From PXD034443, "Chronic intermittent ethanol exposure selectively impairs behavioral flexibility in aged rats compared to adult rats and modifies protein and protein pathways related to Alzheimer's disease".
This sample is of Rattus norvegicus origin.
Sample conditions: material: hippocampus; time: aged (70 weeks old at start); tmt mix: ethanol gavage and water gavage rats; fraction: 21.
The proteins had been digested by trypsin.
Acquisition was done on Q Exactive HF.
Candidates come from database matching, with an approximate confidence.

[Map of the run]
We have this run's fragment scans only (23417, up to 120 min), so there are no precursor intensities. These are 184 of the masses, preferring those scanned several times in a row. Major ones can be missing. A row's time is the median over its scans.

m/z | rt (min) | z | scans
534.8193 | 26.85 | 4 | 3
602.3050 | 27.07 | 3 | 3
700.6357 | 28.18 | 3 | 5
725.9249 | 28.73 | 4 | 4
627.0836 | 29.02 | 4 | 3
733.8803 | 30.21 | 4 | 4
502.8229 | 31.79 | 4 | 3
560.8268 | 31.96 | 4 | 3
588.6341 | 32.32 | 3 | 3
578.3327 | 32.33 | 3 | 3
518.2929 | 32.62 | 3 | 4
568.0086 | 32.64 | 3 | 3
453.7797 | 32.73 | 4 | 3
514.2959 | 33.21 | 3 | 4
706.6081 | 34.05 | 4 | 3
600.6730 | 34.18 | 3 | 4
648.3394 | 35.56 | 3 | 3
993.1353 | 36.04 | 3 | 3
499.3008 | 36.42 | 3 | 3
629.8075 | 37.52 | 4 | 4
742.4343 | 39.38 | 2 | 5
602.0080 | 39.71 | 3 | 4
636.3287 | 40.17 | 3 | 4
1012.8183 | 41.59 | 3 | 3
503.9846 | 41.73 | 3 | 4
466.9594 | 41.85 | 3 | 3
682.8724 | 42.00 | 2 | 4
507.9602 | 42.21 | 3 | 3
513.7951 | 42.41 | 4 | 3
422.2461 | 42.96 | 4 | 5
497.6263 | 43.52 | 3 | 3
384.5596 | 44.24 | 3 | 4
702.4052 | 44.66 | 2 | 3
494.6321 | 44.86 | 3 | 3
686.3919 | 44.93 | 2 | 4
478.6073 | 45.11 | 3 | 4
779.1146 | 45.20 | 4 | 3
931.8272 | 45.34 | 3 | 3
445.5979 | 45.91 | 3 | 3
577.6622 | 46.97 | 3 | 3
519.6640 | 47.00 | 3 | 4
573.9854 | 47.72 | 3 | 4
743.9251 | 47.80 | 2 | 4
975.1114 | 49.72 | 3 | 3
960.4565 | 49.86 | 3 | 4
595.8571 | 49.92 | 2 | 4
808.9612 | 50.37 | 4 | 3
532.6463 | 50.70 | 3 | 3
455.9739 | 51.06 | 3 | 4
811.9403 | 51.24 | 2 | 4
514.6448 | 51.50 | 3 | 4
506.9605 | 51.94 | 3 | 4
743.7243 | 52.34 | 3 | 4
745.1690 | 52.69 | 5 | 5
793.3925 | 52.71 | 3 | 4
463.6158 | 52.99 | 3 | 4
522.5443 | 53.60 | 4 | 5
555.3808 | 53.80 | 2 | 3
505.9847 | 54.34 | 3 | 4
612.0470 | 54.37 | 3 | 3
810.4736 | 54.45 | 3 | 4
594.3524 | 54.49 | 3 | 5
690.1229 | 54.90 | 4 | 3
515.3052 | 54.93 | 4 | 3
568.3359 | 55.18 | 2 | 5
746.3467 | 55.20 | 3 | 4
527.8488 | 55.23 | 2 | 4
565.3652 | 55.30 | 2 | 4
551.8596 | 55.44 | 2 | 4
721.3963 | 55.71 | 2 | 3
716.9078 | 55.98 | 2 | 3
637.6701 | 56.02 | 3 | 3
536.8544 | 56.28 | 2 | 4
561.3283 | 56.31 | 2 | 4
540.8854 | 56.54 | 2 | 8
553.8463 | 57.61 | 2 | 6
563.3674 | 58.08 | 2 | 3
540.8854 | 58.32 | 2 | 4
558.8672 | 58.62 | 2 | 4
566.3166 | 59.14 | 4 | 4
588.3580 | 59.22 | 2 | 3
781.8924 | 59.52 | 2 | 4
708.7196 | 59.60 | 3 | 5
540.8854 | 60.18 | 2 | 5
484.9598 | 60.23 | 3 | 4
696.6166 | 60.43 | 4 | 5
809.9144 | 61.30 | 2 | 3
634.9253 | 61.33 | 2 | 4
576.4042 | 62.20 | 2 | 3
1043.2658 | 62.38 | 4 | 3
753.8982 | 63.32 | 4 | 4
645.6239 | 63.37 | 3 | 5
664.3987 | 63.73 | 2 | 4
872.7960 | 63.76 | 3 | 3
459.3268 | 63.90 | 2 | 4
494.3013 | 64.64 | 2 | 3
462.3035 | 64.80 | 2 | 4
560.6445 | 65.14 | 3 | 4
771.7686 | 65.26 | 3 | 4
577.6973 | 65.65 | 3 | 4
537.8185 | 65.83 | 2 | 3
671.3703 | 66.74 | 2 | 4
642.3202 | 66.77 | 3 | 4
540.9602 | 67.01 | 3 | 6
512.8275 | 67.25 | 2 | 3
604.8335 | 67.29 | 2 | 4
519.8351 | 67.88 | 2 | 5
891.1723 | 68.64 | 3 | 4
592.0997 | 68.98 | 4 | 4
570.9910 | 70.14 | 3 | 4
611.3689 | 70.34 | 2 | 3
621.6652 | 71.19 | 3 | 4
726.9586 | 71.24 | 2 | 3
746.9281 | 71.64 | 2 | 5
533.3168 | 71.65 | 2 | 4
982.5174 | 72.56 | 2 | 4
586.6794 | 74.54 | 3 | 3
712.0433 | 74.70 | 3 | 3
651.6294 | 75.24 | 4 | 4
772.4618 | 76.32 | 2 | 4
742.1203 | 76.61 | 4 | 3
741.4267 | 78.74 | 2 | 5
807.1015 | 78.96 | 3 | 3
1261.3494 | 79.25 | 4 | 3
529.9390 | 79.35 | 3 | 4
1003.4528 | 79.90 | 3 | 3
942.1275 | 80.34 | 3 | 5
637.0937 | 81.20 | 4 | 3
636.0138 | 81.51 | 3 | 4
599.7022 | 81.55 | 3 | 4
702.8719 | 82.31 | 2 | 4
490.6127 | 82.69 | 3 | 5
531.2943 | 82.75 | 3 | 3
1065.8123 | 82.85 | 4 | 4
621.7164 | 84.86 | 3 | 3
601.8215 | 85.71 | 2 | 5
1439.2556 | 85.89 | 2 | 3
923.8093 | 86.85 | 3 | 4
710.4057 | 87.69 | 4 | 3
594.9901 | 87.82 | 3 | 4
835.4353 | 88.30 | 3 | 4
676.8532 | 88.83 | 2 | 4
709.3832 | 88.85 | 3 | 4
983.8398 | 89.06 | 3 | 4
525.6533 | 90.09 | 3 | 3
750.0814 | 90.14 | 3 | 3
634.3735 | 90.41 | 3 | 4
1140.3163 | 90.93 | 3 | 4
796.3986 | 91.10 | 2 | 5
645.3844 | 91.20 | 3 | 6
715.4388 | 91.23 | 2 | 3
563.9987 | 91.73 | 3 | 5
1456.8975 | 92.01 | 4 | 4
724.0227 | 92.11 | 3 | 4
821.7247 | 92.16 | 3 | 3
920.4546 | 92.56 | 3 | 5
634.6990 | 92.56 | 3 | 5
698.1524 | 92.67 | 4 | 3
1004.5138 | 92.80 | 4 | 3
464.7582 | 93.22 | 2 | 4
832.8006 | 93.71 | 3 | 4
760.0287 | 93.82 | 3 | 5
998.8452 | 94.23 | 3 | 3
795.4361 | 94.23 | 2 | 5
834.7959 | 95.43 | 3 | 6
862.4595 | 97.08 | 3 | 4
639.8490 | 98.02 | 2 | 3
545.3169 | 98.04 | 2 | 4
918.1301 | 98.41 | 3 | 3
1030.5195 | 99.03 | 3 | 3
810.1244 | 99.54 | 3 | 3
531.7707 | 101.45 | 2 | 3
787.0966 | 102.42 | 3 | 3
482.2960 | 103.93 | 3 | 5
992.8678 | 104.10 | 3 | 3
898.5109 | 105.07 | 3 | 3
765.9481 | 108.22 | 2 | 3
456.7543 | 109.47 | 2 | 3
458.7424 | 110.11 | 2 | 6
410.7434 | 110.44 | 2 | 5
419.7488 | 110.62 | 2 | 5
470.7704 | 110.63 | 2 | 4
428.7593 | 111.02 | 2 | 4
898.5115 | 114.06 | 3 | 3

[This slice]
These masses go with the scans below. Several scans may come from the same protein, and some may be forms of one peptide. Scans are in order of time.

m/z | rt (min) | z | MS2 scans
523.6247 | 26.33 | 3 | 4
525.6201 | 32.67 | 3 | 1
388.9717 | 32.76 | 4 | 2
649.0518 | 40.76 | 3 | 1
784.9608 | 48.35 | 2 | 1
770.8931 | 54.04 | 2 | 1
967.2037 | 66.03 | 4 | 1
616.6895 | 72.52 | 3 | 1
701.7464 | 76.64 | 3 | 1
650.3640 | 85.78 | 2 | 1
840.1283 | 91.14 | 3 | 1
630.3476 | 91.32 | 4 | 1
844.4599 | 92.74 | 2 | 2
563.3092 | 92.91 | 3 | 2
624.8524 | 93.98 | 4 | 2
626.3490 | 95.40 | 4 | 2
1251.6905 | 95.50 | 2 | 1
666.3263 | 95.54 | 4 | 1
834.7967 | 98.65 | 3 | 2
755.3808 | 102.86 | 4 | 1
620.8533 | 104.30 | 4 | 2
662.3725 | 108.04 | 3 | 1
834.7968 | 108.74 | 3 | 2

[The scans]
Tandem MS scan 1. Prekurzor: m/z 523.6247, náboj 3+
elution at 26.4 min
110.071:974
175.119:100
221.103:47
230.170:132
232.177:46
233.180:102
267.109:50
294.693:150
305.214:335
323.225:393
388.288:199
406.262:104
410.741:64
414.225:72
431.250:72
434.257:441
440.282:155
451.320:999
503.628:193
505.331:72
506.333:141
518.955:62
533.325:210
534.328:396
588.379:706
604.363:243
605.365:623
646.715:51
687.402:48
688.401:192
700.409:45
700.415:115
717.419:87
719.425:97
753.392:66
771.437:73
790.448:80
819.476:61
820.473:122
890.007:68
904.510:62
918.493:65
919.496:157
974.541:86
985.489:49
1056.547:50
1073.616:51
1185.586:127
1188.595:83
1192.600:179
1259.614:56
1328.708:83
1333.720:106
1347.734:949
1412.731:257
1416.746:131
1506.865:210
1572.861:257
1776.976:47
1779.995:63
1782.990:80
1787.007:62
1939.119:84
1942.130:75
ID: [TMTpro]-EVAM[Oxidation]TEHK[TMTpro] - almost certain, 99%
Fragment assignments: H immonium 110.071 | y2++ 294.693 | tag ion 305.214 | a1 406.262 | b1 434.257 | y1 451.320 | a2 505.331 | b2 533.325 | y2 588.379 | b3 604.363 | b4-CH4SO 687.402 | y3 717.419

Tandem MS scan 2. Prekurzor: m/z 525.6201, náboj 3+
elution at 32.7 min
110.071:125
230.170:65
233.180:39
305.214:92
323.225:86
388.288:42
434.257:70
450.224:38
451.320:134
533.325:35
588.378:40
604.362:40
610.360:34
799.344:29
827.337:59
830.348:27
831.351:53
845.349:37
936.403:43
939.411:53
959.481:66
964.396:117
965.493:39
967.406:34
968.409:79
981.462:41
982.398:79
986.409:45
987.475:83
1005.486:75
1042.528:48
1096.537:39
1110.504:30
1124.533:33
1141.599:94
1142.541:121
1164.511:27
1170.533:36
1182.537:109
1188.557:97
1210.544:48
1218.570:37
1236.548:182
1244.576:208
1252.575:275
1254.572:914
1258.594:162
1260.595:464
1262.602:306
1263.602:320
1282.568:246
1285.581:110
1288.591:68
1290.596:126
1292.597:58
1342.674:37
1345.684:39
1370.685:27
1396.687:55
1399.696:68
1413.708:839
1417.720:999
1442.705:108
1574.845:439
ID: [TMTpro]-EVAMTEHK[TMTpro] with a sodium ion in place of a proton (+21.982 Da); the site is not settled - about even, 40%
Fragment assignments: H immonium 110.071 | tag ion 305.214 | b1 434.257 | y1 451.320 | b2 533.325 | y2 588.378 | b3 604.362 | a6 959.481 | b6 987.475 | y6 1042.528 | a7 1096.537 | b7 1124.533 | y7 1141.599 | p 1574.845

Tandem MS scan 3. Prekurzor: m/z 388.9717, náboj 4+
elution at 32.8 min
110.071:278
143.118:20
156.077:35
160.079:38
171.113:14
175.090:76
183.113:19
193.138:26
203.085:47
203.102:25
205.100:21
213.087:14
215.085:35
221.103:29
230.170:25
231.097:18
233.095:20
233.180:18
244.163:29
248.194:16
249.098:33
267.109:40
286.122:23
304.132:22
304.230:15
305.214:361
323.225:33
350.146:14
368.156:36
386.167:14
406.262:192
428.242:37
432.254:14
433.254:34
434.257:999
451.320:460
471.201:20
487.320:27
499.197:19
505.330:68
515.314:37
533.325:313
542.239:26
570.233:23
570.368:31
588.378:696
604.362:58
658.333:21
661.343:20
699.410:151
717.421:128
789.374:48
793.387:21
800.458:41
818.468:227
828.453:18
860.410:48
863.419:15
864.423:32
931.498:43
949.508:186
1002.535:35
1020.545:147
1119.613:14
Compared with scan 1, the neutral mass is about 15.99 Da lighter. Recurring here: that scan's b1, b2, b3, y1, y2 and y3.
ID: [TMTpro]-EVAMTEHK[TMTpro] - almost certain, 99%
Fragment assignments: H immonium 110.071 | internal-VA-CO 143.118 | internal-VA 171.113 | internal-AM-CO 175.090 | internal-AM 203.085 | internal-TE-CO 203.102 | internal-MT-CO 205.100 | internal-TE-H2O 213.087 | internal-MT-H2O 215.085 | internal-TE 231.097 | internal-MT 233.095 | internal-EH-H2O 249.098 | internal-EH 267.109 | internal-AMT-H2O 286.122 | internal-AMT 304.132 | tag ion 305.214 | internal-TEH-H2O 350.146 | internal-TEH 368.156 | a1 406.262 | b1 434.257 | y1 451.320 | internal-MTEH 499.197 | a2 505.330 | b2-H2O 515.314 | b2 533.325 | y2-H2O 570.368 | y2 588.378 | b3 604.362 | y3-H2O 699.410 | y3 717.421 | y4-H2O 800.458 | y4 818.468 | y5-H2O 931.498 | y5 949.508 | y6-H2O 1002.535 | y6 1020.545 | y7 1119.613

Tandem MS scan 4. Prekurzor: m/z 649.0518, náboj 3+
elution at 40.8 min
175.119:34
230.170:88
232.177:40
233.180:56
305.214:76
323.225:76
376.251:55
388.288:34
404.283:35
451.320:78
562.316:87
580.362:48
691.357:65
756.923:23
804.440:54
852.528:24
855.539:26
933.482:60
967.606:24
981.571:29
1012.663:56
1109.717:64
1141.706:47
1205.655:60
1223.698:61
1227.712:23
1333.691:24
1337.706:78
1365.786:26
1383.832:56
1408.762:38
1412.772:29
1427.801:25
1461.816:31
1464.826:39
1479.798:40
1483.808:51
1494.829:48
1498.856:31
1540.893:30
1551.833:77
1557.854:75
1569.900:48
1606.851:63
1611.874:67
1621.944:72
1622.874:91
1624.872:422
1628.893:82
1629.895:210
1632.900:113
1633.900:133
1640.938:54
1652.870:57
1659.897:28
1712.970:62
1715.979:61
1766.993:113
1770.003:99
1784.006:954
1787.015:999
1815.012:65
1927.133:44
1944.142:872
ID: [TMTpro]-AADEIEK[TMTpro]EK[TMTpro] - highly likely, 90%
Fragment assignments: tag ion 305.214 | b1 376.251 | y1 451.320 | b3 562.316 | y2 580.362 | b4 691.357 | b5 804.440 | b6 933.482 | y3 1012.663 | y4 1141.706 | b7 1365.786 | y6 1383.832 | b8 1494.829 | y7 1498.856 | y8 1569.900

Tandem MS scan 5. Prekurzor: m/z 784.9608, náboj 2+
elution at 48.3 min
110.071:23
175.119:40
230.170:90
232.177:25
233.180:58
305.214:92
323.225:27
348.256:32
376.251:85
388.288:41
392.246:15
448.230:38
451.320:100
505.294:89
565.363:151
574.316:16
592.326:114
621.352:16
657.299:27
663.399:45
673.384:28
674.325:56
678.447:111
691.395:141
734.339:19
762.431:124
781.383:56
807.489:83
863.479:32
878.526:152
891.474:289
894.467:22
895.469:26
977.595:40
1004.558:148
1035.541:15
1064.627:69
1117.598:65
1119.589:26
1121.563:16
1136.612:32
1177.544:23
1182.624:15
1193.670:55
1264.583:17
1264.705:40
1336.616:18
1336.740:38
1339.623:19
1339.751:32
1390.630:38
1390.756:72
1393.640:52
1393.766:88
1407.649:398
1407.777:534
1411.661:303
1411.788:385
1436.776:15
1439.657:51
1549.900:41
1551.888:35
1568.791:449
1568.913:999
ID: [TMTpro]-AESVAEINK[TMTpro] - almost certain, 99%
Fragment assignments: tag ion 305.214 | a1 348.256 | b1 376.251 | y1 451.320 | b2 505.294 | y2 565.363 | b3-H2O 574.316 | b3 592.326 | a4 663.399 | b4-H2O 673.384 | y3 678.447 | b4 691.395 | b5 762.431 | y4 807.489 | a6 863.479 | y5 878.526 | b6 891.474 | y6 977.595 | b7 1004.558 | y7 1064.627 | y8 1193.670 | p 1568.913

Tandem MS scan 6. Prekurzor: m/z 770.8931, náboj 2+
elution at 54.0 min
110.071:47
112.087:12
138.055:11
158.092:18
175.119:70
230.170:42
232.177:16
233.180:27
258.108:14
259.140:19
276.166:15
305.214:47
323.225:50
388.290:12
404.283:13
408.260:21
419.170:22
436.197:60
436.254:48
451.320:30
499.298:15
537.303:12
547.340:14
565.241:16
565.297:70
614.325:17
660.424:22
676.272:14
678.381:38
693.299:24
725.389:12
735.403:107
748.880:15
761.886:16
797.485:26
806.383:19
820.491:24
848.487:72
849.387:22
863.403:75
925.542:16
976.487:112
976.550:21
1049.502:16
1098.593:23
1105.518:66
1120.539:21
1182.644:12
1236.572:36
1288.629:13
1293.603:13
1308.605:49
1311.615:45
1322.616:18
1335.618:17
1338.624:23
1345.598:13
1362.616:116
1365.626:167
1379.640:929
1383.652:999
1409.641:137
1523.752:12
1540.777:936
ID: [TMTpro]-MELGIQEC[Carbamidomethyl]TR - almost certain, 99%
Fragment assignments: R-NH3 immonium 112.087 | y1-NH3 158.092 | y1 175.119 | y2-NH3 259.140 | y2 276.166 | tag ion 305.214 | a1 408.260 | y3-NH3 419.170 | y3 436.197 | b1 436.254 | a2 537.303 | y4 565.241 | b2 565.297 | y5-NH3 676.272 | b3 678.381 | y5 693.299 | b4 735.403 | p-H2O++ 761.886 | y6 806.383 | a5 820.491 | b5 848.487 | y7 863.403 | y8 976.487 | b6 976.550 | p 1540.777

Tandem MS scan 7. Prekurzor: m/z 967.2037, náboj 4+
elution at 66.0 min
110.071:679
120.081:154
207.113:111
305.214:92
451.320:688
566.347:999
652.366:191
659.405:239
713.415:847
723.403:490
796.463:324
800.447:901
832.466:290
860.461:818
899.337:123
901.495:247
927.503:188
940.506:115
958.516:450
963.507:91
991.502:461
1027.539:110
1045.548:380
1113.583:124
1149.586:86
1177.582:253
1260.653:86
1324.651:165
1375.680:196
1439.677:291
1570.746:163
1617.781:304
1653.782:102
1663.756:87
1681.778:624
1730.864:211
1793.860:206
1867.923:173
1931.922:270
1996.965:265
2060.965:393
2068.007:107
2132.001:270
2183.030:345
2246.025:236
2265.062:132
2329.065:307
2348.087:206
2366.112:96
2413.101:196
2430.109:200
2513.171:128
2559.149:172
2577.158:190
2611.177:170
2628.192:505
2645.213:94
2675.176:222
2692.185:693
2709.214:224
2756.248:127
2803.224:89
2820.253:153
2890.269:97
ID: [TMTpro]-M[Oxidation]TVAHMWFDNQIHEADTTEDQSGTSFDK[TMTpro] - almost certain, 99%
Fragment assignments: H immonium 110.071 | F immonium 120.081 | tag ion 305.214 | y1 451.320 | y2 566.347 | b3 652.366 | b4-CH4SO 659.405 | y3 713.415 | b4 723.403 | b5-CH4SO 796.463 | y4 800.447 | a5 832.466 | b5 860.461 | y5 901.495 | b6-CH4SO 927.503 | y6-H2O 940.506 | y6 958.516 | a6 963.507 | b6 991.502 | y7-H2O 1027.539 | y7 1045.548 | b7-CH4SO 1113.583 | a7 1149.586 | b7 1177.582 | b8-CH4SO 1260.653 | b8 1324.651 | b9-CH4SO 1375.680 | b9 1439.677 | b11-CH4SO 1617.781 | a11 1653.782 | b11-H2O 1663.756 | b11 1681.778 | b12-CH4SO 1730.864 | b13-CH4SO 1867.923 | b13 1931.922 | b14-CH4SO 1996.965 | b14 2060.965 | b15-CH4SO 2068.007 | b15 2132.001 | b16-CH4SO 2183.030 | b17 2348.087 | b20-H2O 2675.176 | b21-H2O 2803.224 | b22-H2O 2890.269

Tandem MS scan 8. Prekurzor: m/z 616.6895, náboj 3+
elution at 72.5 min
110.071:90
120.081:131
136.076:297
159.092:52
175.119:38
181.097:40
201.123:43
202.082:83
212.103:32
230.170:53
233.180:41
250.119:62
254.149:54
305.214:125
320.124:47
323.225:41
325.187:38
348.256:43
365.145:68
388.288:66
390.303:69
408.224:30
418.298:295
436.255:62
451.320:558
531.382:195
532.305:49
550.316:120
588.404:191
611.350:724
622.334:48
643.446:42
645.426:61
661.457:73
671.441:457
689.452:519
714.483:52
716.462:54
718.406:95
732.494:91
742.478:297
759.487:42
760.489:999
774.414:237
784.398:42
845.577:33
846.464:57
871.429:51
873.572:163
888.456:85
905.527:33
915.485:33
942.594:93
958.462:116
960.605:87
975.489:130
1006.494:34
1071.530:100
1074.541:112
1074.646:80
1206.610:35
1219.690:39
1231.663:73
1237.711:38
ID: [TMTpro]-ILGTAISNYC[Carbamidomethyl]K[TMTpro] - almost certain, 99%
Fragment assignments: Y immonium 136.076 | internal-IS 201.123 | internal-SN 202.082 | tag ion 305.214 | internal-SNY 365.145 | a1 390.303 | b1 418.298 | y1 451.320 | b2 531.382 | b3 588.404 | y2 611.350 | a4 661.457 | b4-H2O 671.441 | b4 689.452 | a5 732.494 | b5-H2O 742.478 | b5 760.489 | y3 774.414 | a6 845.577 | y4-NH3 871.429 | b6 873.572 | y4 888.456 | b7-H2O 942.594 | y5-NH3 958.462 | b7 960.605 | y5 975.489 | b8 1074.646 | b9-H2O 1219.690 | b9 1237.711

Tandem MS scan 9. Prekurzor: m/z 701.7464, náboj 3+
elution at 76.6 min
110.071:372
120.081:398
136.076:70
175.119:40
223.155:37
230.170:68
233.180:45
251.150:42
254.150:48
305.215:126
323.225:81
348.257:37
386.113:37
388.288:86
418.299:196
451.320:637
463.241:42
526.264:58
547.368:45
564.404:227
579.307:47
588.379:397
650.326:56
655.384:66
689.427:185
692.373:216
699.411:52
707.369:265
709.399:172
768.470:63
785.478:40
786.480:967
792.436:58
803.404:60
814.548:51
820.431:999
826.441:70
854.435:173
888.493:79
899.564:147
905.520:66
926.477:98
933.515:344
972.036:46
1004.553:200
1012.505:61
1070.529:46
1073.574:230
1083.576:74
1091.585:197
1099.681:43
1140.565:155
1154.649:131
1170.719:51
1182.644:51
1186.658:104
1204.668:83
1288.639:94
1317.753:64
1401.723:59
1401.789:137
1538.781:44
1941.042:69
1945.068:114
ID: [TMTpro]-LC[Carbamidomethyl]NQIASLLPTHK[TMTpro] - almost certain, 99%
Fragment assignments: H immonium 110.071 | tag ion 305.215 | b1 418.299 | y1 451.320 | y2 588.379 | y3 689.427 | b3 692.373 | y4-H2O 768.470 | y4 786.480 | a4 792.436 | b4-NH3 803.404 | b4 820.431 | y5 899.564 | a5 905.520 | b5 933.515 | b6 1004.553 | b7-H2O 1073.574 | b7 1091.585 | y7 1099.681 | y8 1170.719 | b8-H2O 1186.658 | b8 1204.668 | b9 1317.753

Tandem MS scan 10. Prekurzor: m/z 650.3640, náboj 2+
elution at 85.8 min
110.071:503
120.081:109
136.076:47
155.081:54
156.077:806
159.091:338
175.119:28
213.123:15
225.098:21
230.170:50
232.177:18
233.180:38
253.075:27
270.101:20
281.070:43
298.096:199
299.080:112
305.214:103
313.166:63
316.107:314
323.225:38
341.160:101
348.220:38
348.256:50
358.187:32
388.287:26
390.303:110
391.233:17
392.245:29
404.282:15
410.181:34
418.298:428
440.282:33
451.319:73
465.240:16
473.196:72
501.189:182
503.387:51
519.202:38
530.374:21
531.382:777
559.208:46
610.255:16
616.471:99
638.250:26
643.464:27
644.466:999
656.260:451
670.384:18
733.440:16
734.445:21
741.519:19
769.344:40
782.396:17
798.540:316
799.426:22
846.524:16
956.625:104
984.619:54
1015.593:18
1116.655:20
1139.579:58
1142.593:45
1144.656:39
ID: [TMTpro]-LLLPGWC[Carbamidomethyl]H - almost certain, 99%
Fragment assignments: H immonium 110.071 | internal-PG 155.081 | y1 156.077 | W immonium 159.091 | y2-H2O 298.096 | tag ion 305.214 | y2 316.107 | internal-PGW 341.160 | a1 390.303 | b1 418.298 | internal-PGWC[Carbamidomethyl] 501.189 | a2 503.387 | b2 531.382 | y4 559.208 | a3 616.471 | b3 644.466 | y5 656.260 | b4 741.519 | y6 769.344 | b5 798.540 | a6 956.625 | b6 984.619 | a7 1116.655 | b7 1144.656

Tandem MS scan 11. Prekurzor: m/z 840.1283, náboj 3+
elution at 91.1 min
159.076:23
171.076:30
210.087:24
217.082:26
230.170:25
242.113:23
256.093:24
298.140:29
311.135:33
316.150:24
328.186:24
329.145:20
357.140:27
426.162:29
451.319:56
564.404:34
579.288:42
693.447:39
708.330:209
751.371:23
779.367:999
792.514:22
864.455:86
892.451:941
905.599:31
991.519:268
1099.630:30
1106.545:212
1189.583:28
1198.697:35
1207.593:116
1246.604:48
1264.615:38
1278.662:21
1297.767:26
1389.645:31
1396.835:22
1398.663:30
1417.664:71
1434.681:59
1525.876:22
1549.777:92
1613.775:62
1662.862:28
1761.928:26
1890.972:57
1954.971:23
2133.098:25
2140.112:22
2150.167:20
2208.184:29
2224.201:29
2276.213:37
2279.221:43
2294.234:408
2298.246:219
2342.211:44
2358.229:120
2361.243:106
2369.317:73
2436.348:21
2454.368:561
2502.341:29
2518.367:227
ID: [TMTpro]-M[Oxidation]QVNAEEVVVGDLVEIK[TMTpro] and a sodium ion in place of a proton (+21.982 Da), position not fixed by the fragments - about even, 40%
Fragment assignments: y1 451.319 | y2 564.404 | y3 693.447 | y4 792.514 | b5 864.455 | y5 905.599 | y7 1099.630 | y8 1198.697 | y9 1297.767 | y10 1396.835 | y11 1525.876 | b12-CH4SO 1549.777 | b12 1613.775 | b13-CH4SO 1662.862 | b14-CH4SO 1761.928 | b15-CH4SO 1890.972 | b15 1954.971 | p 2518.367

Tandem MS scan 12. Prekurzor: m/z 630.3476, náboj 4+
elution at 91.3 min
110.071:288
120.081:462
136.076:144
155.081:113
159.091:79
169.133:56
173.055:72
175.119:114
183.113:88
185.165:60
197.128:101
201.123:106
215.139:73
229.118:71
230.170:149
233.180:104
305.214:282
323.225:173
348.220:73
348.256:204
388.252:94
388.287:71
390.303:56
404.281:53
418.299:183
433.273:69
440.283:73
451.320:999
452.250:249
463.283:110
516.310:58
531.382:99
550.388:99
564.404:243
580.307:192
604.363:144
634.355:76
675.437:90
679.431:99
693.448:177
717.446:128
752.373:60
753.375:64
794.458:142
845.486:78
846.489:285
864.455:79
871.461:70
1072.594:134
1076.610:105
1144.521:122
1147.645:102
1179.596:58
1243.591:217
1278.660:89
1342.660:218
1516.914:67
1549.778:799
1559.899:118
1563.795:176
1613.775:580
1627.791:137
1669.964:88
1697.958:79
ID: [TMTpro]-M[Oxidation]QVNAEEVVVGDLVEIK[TMTpro] with a sodium ion in place of a proton (+21.982 Da) (unlocalised) - highly likely, 90%
Fragment assignments: tag ion 305.214 | y4-NH3++ 388.252 | y1 451.320 | b1 452.250 | b2-CH4SO 516.310 | y2 564.404 | b2 580.307 | y3-H2O 675.437 | y3 693.448 | b5 864.455 | b7 1144.521 | b8-CH4SO 1179.596 | b8 1243.591 | b9-CH4SO 1278.660 | b9 1342.660 | b12-CH4SO 1549.778 | b12 1613.775

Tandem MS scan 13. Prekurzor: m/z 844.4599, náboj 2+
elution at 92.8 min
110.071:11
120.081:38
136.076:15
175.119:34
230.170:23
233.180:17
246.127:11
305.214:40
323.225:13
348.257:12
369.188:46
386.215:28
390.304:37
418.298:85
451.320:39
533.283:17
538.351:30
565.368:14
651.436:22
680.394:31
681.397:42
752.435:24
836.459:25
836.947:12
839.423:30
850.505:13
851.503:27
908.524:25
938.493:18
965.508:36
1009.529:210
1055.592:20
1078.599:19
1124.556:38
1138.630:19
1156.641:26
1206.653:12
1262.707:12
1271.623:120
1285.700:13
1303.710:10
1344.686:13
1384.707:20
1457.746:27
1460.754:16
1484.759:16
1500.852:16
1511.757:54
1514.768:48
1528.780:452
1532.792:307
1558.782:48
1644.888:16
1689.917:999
ID: [TMTpro]-IFDAVGFTFPNR - highly likely, 90%
Fragment assignments: F immonium 120.081 | y1 175.119 | tag ion 305.214 | y3-NH3 369.188 | y3 386.215 | a1 390.304 | b1 418.298 | y4 533.283 | b2 565.368 | b3 680.394 | b5 850.505

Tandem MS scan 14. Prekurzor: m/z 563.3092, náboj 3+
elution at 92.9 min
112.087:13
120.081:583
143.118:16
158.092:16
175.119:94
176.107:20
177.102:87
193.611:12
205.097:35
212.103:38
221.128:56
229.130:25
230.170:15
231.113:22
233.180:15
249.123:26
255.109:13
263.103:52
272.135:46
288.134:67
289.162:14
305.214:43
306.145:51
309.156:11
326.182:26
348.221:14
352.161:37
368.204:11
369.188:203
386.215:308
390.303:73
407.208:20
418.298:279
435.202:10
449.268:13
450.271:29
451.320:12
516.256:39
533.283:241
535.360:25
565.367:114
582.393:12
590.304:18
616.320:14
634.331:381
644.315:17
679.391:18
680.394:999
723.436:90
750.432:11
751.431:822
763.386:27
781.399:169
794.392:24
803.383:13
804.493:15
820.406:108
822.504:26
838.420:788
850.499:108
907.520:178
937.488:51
Same neutral mass as scan 13, in a different charge state and at about the same time. Recurring here: that scan's b1, b2, b3, b5, y1, y3 and y4.
ID: [TMTpro]-IFDAVGFTFPNR - almost certain, 99%
Fragment assignments: R-NH3 immonium 112.087 | F immonium 120.081 | y1-NH3 158.092 | y1 175.119 | internal-GF-CO 177.102 | y3++ 193.611 | internal-GF 205.097 | internal-PN 212.103 | internal-FT-CO 221.128 | internal-FT-H2O 231.113 | internal-FT 249.123 | internal-FD 263.103 | y2-NH3 272.135 | internal-GFT-H2O 288.134 | y2 289.162 | tag ion 305.214 | internal-GFT 306.145 | y5-NH3++ 309.156 | y3-H2O 368.204 | y3-NH3 369.188 | y3 386.215 | a1 390.303 | b1 418.298 | y4-NH3 516.256 | y4 533.283 | b2 565.367 | y5-H2O 616.320 | y5 634.331 | b3 680.394 | a4 723.436 | b4 751.431 | y6-H2O 763.386 | y6 781.399 | y7-H2O 820.406 | a5 822.504 | y7 838.420 | b5 850.499 | b6 907.520 | y8 937.488

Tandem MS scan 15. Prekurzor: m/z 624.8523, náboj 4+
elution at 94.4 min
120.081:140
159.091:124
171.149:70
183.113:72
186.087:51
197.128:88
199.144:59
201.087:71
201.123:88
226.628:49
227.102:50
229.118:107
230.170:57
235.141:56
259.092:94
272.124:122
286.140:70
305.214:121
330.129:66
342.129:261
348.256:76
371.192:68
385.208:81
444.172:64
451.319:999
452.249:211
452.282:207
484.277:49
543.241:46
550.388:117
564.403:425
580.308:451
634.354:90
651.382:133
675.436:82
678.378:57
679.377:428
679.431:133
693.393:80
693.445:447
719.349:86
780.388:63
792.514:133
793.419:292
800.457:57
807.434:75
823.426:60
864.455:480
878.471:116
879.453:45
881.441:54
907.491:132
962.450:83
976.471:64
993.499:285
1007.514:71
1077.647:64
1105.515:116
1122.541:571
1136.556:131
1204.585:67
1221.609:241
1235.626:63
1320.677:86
Against scan 12, the neutral mass is about 21.98 Da lighter. The peaks in common include that scan's b1, b2, b5, y1, y2 and y3. Moved by the same mass: that scan's b7 to 1122.541, b8 to 1221.609, b9 to 1320.677.
ID: [TMTpro]-M[Oxidation]QVNAEEVVVGDLVEIK[TMTpro] - almost certain, 99%
Fragment assignments: internal-VV-CO 171.149 | internal-NA 186.087 | internal-VV 199.144 | internal-AE 201.087 | internal-EV-CO 201.123 | internal-EV 229.118 | internal-EE 259.092 | internal-VGD 272.124 | internal-GDL 286.140 | tag ion 305.214 | internal-AEE 330.129 | internal-VVGD 371.192 | internal-VGDL 385.208 | internal-NAEE 444.172 | y1 451.319 | b1 452.249 | y2 564.403 | b2 580.308 | a3 651.382 | y3-H2O 675.436 | b3 679.377 | y3 693.445 | y4 792.514 | b4 793.419 | b5-CH4SO 800.457 | b5 864.455 | b6-NH3 976.471 | b6 993.499 | y7 1077.647 | b7-NH3 1105.515 | b7 1122.541 | b8-NH3 1204.585 | b8 1221.609 | b9 1320.677

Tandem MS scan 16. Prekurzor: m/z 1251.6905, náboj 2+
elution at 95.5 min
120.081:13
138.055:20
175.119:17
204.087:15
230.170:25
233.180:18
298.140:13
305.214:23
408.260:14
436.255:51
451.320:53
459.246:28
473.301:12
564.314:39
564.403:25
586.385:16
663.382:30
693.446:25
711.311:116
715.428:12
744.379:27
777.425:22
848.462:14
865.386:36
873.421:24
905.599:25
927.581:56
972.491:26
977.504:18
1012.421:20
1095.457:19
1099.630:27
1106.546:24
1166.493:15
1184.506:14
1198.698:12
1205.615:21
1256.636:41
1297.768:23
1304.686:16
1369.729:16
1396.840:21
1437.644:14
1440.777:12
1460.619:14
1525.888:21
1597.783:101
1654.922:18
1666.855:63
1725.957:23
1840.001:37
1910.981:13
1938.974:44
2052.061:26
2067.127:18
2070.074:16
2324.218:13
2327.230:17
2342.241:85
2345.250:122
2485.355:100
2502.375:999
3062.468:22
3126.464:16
Relative to scan 12, this peptide measures about 15.99 Da lighter. Shared peaks include that scan's y1, y2 and y3. Moved by the same mass: that scan's b1 to 436.255, b2 to 564.314, b5 to 848.462, b12 to 1597.783.
ID: [TMTpro]-MQVNAEEVVVGDLVEIK[TMTpro] + a sodium ion in place of a proton (+21.982 Da) (site open) - highly likely, 90%
Fragment assignments: tag ion 305.214 | a1 408.260 | b1 436.255 | y1 451.320 | b2 564.314 | y2 564.403 | b3 663.382 | y3 693.446 | b4 777.425 | b5 848.462 | y5 905.599 | b6 977.504 | y7 1099.630 | b7 1106.546 | y8 1198.698 | b8 1205.615 | y9 1297.768 | b9 1304.686 | y10 1396.840 | y11 1525.888 | b12 1597.783 | y12 1654.922 | y13 1725.957 | y14 1840.001 | a15 1910.981 | b15 1938.974 | b16 2052.061 | y16 2067.127 | p 2502.375

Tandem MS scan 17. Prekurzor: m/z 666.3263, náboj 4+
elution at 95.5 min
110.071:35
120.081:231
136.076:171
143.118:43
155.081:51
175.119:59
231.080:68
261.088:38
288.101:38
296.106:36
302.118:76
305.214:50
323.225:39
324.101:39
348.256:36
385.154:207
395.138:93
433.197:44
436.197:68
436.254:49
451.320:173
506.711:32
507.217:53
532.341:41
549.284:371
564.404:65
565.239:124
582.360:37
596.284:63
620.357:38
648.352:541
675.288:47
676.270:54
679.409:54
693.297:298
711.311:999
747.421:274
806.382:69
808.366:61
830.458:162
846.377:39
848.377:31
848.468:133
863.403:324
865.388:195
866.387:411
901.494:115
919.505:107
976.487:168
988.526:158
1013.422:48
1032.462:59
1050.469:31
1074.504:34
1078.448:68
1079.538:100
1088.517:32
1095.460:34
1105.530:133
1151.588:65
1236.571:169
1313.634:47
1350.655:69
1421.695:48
Relative to scan 6, the neutral mass is about 1121.50 Da heavier. Shared peaks include scan 6's y1, y3, y4, y5, y6, y7 and y8.
ID: [TMTpro]-EDVVTAC[Carbamidomethyl]YALMELGIQEC[Carbamidomethyl]TR - almost certain, 99%
Fragment assignments: Y immonium 136.076 | y1 175.119 | internal-ME 261.088 | internal-C[Carbamidomethyl]Y-CO 296.106 | tag ion 305.214 | internal-C[Carbamidomethyl]Y 324.101 | internal-AC[Carbamidomethyl]Y 395.138 | y3 436.197 | b2 549.284 | y4 565.239 | a3 620.357 | b3 648.352 | y5-H2O 675.288 | y5-NH3 676.270 | y5 693.297 | b4 747.421 | y6 806.382 | b5-H2O 830.458 | y7-NH3 846.377 | b5 848.468 | y7 863.403 | b6-H2O 901.494 | b6 919.505 | y8 976.487 | b7 1079.538 | y9 1105.530 | y10 1236.571 | b9 1313.634

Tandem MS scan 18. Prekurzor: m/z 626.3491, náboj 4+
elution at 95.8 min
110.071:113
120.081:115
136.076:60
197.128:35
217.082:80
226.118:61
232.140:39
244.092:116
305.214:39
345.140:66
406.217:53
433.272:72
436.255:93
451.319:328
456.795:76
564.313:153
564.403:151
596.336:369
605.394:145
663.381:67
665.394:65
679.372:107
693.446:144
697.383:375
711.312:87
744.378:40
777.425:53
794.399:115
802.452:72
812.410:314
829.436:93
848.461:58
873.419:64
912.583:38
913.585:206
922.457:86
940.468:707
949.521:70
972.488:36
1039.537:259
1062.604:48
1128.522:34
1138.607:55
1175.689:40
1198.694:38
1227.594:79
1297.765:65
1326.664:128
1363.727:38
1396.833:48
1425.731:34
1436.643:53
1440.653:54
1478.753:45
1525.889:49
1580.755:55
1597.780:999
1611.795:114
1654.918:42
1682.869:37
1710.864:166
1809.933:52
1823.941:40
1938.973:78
Same neutral mass as scan 16, at another charge and at about the same time. A modification may sit on another residue here, which would move the fragments between the two sites. Recurring here: that scan's b5, b12, b15, y1, y2, y3, y11 and y12.
ID: [TMTpro]-MQVNAEEVVVGDLVEIK[TMTpro] and a sodium ion in place of a proton (+21.982 Da), position not fixed by the fragments - highly likely, 90%
Fragment assignments: tag ion 305.214 | b1 436.255 | y1 451.319 | b2 564.313 | y2 564.403 | b3 663.381 | y3 693.446 | b4 777.425 | b5 848.461 | b7 1128.522 | b8 1227.594 | b9 1326.664 | b10 1425.731 | y11 1525.889 | b12-NH3 1580.755 | b12 1597.780 | y12 1654.918 | a13 1682.869 | b13 1710.864 | b14 1809.933 | b15 1938.973

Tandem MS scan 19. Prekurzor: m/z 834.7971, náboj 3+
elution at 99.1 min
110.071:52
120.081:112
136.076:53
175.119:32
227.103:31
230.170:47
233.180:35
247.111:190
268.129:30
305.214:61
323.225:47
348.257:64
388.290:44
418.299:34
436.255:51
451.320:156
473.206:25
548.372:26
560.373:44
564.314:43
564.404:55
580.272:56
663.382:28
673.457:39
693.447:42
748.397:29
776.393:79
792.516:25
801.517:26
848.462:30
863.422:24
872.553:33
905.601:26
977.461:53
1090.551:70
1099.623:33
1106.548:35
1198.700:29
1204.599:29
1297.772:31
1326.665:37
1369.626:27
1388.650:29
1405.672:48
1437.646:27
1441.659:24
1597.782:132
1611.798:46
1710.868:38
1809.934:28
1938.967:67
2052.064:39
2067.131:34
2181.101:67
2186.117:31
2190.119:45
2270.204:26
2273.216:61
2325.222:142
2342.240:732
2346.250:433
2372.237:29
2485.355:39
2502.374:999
The same neutral mass as scan 18, in a different charge state, but 3 min later. A modification may sit on another residue here, which would move the fragments between the two sites. Recurring here: scan 18's b5, b12, b13, b14, b15, y1, y2 and y3.
ID: [TMTpro]-MQVNAEEVVVGDLVEIK[TMTpro] and a sodium ion in place of a proton (+21.982 Da), position not fixed by the fragments - highly likely, 90%
Fragment assignments: tag ion 305.214 | b1 436.255 | y1 451.320 | b2 564.314 | y2 564.404 | b3 663.382 | y3 693.447 | y4 792.516 | b5 848.462 | y5 905.601 | y7 1099.623 | b7 1106.548 | y8 1198.700 | y9 1297.772 | b12 1597.782 | b13 1710.868 | b14 1809.934 | b15 1938.967 | b16 2052.064 | y16 2067.131 | p 2502.374

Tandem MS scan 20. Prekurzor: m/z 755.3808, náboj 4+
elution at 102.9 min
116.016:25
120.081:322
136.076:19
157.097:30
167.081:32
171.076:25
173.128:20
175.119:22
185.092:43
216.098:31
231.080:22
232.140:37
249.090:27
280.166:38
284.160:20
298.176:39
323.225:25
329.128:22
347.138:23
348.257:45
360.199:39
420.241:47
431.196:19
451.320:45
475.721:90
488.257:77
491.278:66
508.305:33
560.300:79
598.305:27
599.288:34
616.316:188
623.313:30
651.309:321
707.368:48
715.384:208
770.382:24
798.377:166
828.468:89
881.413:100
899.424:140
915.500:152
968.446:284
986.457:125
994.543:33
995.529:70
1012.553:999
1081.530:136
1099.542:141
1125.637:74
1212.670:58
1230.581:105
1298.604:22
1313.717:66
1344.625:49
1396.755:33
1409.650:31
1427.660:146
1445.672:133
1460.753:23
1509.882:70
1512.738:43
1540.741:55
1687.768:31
ID: [TMTpro]-DAC[Carbamidomethyl]FTSLMNTLM[Oxidation]TSLPSLVQQQGR - almost certain, 99%
Fragment assignments: F immonium 120.081 | internal-PS-CO 157.097 | internal-PS-H2O 167.081 | y1 175.119 | internal-PS 185.092 | internal-NT 216.098 | internal-M[Oxidation]T-H2O 231.080 | y2 232.140 | internal-M[Oxidation]T 249.090 | internal-SLP-H2O 280.166 | internal-SLP 298.176 | internal-MNT-H2O 329.128 | internal-MNT 347.138 | y3 360.199 | b1 420.241 | y4 488.257 | b2 491.278 | y5-NH3 599.288 | y5 616.316 | a3 623.313 | b3 651.309 | y6 715.384 | a4 770.382 | b4 798.377 | y7 828.468 | b5-H2O 881.413 | b5 899.424 | y8 915.500 | b6-H2O 968.446 | b6 986.457 | y9-H2O 994.543 | y9-NH3 995.529 | y9 1012.553 | b7-H2O 1081.530 | b7 1099.542 | y10 1125.637 | y11 1212.670 | b8 1230.581 | y12 1313.717 | b9 1344.625 | y13-CH4SO 1396.755 | b10-H2O 1427.660 | b10 1445.672 | y13 1460.753 | b11-H2O 1540.741 | b12-H2O 1687.768

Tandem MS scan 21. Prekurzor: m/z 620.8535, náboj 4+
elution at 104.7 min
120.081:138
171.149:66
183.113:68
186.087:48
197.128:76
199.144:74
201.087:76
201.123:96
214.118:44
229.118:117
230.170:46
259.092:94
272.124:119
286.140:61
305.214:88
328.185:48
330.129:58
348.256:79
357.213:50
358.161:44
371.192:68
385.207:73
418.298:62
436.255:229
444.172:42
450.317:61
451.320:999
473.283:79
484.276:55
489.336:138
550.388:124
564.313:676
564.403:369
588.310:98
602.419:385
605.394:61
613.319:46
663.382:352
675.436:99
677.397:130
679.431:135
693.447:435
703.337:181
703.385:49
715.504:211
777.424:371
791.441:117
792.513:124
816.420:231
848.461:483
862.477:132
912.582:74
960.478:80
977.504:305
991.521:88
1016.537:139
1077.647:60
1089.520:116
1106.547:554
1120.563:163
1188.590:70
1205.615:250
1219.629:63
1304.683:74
Relative to scan 15, the neutral mass is about 16.00 Da lighter. Shared peaks include that scan's y1, y2, y3, y4 and y7. Moved by the same mass: scan 15's b1 to 436.255, b2 to 564.313, b3 to 663.382, b4 to 777.424, b5 to 848.461.
ID: [TMTpro]-MQVNAEEVVVGDLVEIK[TMTpro] - almost certain, 99%
Fragment assignments: internal-VV-CO 171.149 | internal-NA 186.087 | internal-VV 199.144 | internal-AE 201.087 | internal-EV-CO 201.123 | internal-VN 214.118 | internal-EV 229.118 | internal-EE 259.092 | internal-VGD 272.124 | internal-GDL 286.140 | tag ion 305.214 | internal-EVV 328.185 | internal-AEE 330.129 | internal-EEV 358.161 | internal-VVGD 371.192 | internal-VGDL 385.207 | b1 436.255 | internal-NAEE 444.172 | y1 451.320 | b2 564.313 | y2 564.403 | b3 663.382 | y3-H2O 675.436 | y3 693.447 | b4 777.424 | y4 792.513 | b5 848.461 | b6-NH3 960.478 | b6 977.504 | y7 1077.647 | b7-NH3 1089.520 | b7 1106.547 | b8-NH3 1188.590 | b8 1205.615 | b9 1304.683
Further peaks fit a co-eluting peptide: [TMTpro]-IALLQSLLDDANLR/3 at m/z 620.37, with y4 473.283 | b2 489.336 | y5 588.310 | b3 602.419 | y6 703.337 | b4 715.504 | y7 816.420 | y9 1016.537

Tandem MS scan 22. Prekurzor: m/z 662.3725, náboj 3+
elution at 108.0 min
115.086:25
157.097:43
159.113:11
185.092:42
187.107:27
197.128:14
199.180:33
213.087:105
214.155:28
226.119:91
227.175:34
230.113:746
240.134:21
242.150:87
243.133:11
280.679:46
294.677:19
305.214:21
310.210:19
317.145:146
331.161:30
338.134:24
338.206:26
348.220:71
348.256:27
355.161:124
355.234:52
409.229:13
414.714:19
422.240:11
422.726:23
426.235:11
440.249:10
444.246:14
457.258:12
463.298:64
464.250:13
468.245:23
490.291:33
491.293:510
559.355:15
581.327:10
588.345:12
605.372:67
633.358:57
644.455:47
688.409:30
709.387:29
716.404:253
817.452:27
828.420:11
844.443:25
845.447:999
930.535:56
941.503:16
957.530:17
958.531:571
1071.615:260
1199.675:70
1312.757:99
ID: [TMTpro]-WPQELLQLLGSVSPN - almost certain, 99%
Fragment assignments: internal-SP-CO 157.097 | internal-SV-CO 159.113 | internal-SP 185.092 | internal-SV 187.107 | internal-LL-CO 199.180 | y2-NH3 213.087 | internal-LQ-CO 214.155 | internal-PQ 226.119 | internal-LL 227.175 | y2 230.113 | internal-LQ 242.150 | internal-EL 243.133 | tag ion 305.214 | y3 317.145 | internal-GSVS 331.161 | internal-PQE 355.161 | internal-LLQ 355.234 | a1 463.298 | internal-PQEL 468.245 | b1 491.293 | internal-PQELL 581.327 | b2 588.345 | a3 688.409 | internal-PQELLQ 709.387 | b3 716.404 | a4 817.452 | b4-NH3 828.420 | b4 845.447 | a5 930.535 | b5-NH3 941.503 | b5 958.531 | b6 1071.615 | b7 1199.675 | b8 1312.757

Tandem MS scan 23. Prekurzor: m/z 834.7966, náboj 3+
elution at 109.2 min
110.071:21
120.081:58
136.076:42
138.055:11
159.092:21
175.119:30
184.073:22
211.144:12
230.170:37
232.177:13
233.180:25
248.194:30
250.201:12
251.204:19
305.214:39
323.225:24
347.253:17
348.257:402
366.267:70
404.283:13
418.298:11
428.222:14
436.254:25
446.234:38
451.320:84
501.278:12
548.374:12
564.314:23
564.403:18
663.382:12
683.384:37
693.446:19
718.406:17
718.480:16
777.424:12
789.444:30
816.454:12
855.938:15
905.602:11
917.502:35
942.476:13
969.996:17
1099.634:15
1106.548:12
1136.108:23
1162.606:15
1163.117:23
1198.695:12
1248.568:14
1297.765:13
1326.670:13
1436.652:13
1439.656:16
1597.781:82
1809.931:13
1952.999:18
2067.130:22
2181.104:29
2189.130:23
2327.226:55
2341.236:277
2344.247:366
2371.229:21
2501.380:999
ID: [TMTpro]-MQVNAEEVVVGDLVEIK[TMTpro] and a sodium ion in place of a proton (+21.982 Da), position not fixed by the fragments - about even, 40%
Fragment assignments: tag ion 305.214 | b1 436.254 | y1 451.320 | b2 564.314 | y2 564.403 | b3 663.382 | y3 693.446 | b4 777.424 | y5 905.602 | y7 1099.634 | b7 1106.548 | y8 1198.695 | y9 1297.765 | b12 1597.781 | b14 1809.931 | y16 2067.130

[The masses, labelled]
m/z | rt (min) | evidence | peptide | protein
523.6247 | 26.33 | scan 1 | [TMTpro]-EVAM[Oxidation]TEHK[TMTpro] | Atp1a3
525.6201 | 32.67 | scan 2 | [TMTpro]-EVAMTEHK[TMTpro] plus a sodium ion in place of a proton (+21.982 Da), site not determined (only a guess) | Atp1a3, if the peptide is right
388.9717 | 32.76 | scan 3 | [TMTpro]-EVAMTEHK[TMTpro] | Atp1a3
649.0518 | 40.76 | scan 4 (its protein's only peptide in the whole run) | [TMTpro]-AADEIEK[TMTpro]EK[TMTpro] | Otulin (rests on one peptide)
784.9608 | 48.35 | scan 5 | [TMTpro]-AESVAEINK[TMTpro] | Sacs
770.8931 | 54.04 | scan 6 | [TMTpro]-MELGIQEC[Carbamidomethyl]TR | Ncdn
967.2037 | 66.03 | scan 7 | [TMTpro]-M[Oxidation]TVAHMWFDNQIHEADTTEDQSGTSFDK[TMTpro] | Atp1a3
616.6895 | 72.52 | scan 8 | [TMTpro]-ILGTAISNYC[Carbamidomethyl]K[TMTpro] | Sacs
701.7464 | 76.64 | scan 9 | [TMTpro]-LC[Carbamidomethyl]NQIASLLPTHK[TMTpro] | Sacs
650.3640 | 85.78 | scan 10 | [TMTpro]-LLLPGWC[Carbamidomethyl]H | Ncdn
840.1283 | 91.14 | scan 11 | [TMTpro]-M[Oxidation]QVNAEEVVVGDLVEIK[TMTpro] and a sodium ion in place of a proton (+21.982 Da), position not fixed by the fragments (only a guess) | Atp1a3, if the peptide is right
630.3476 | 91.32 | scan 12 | [TMTpro]-M[Oxidation]QVNAEEVVVGDLVEIK[TMTpro], carrying a sodium ion in place of a proton (+21.982 Da) at an undetermined site | Atp1a3
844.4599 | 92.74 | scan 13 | [TMTpro]-IFDAVGFTFPNR | Ncdn
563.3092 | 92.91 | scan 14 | [TMTpro]-IFDAVGFTFPNR | Ncdn
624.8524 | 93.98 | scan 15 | [TMTpro]-M[Oxidation]QVNAEEVVVGDLVEIK[TMTpro] | Atp1a3
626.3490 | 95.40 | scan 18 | [TMTpro]-MQVNAEEVVVGDLVEIK[TMTpro] plus a sodium ion in place of a proton (+21.982 Da), site not determined | Atp1a3
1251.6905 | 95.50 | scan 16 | [TMTpro]-MQVNAEEVVVGDLVEIK[TMTpro], carrying a sodium ion in place of a proton (+21.982 Da) at an undetermined site | Atp1a3
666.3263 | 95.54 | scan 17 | [TMTpro]-EDVVTAC[Carbamidomethyl]YALMELGIQEC[Carbamidomethyl]TR | Ncdn
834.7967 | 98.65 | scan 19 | [TMTpro]-MQVNAEEVVVGDLVEIK[TMTpro] with a sodium ion in place of a proton (+21.982 Da); the site is not settled | Atp1a3
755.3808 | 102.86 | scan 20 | [TMTpro]-DAC[Carbamidomethyl]FTSLMNTLM[Oxidation]TSLPSLVQQQGR | Ncdn
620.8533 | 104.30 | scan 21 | [TMTpro]-MQVNAEEVVVGDLVEIK[TMTpro] | Atp1a3
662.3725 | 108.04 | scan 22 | [TMTpro]-WPQELLQLLGSVSPN | Ncdn
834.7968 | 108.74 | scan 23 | [TMTpro]-MQVNAEEVVVGDLVEIK[TMTpro] and a sodium ion in place of a proton (+21.982 Da), position not fixed by the fragments (only a guess) | Atp1a3, if the peptide is right

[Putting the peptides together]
- Scans 1, 3, 7, 12, 15, 16, 18, 19 and 21: 3 peptides of Sodium/potassium-transporting ATPase subunit alpha-3 (Atp1a3, P06687). These scans cover residues 28-35, 168-184 and 376-403 of its 1013 residues. Scans 2, 11 and 23 may belong here too.
- Scans 5, 8 and 9: 3 peptides of Sacsin (Sacs, D4A1D3). These scans cover residues 350-360, 898-910 and 2177-2185 of its 4590 residues.
- Scans 6, 10, 13, 14, 17, 20 and 22: 6 peptides of Neurochondrin (Ncdn, O35095). These scans cover residues 76-87, 331-350, 463-470, 539-562 and 663-677 of its 729 residues.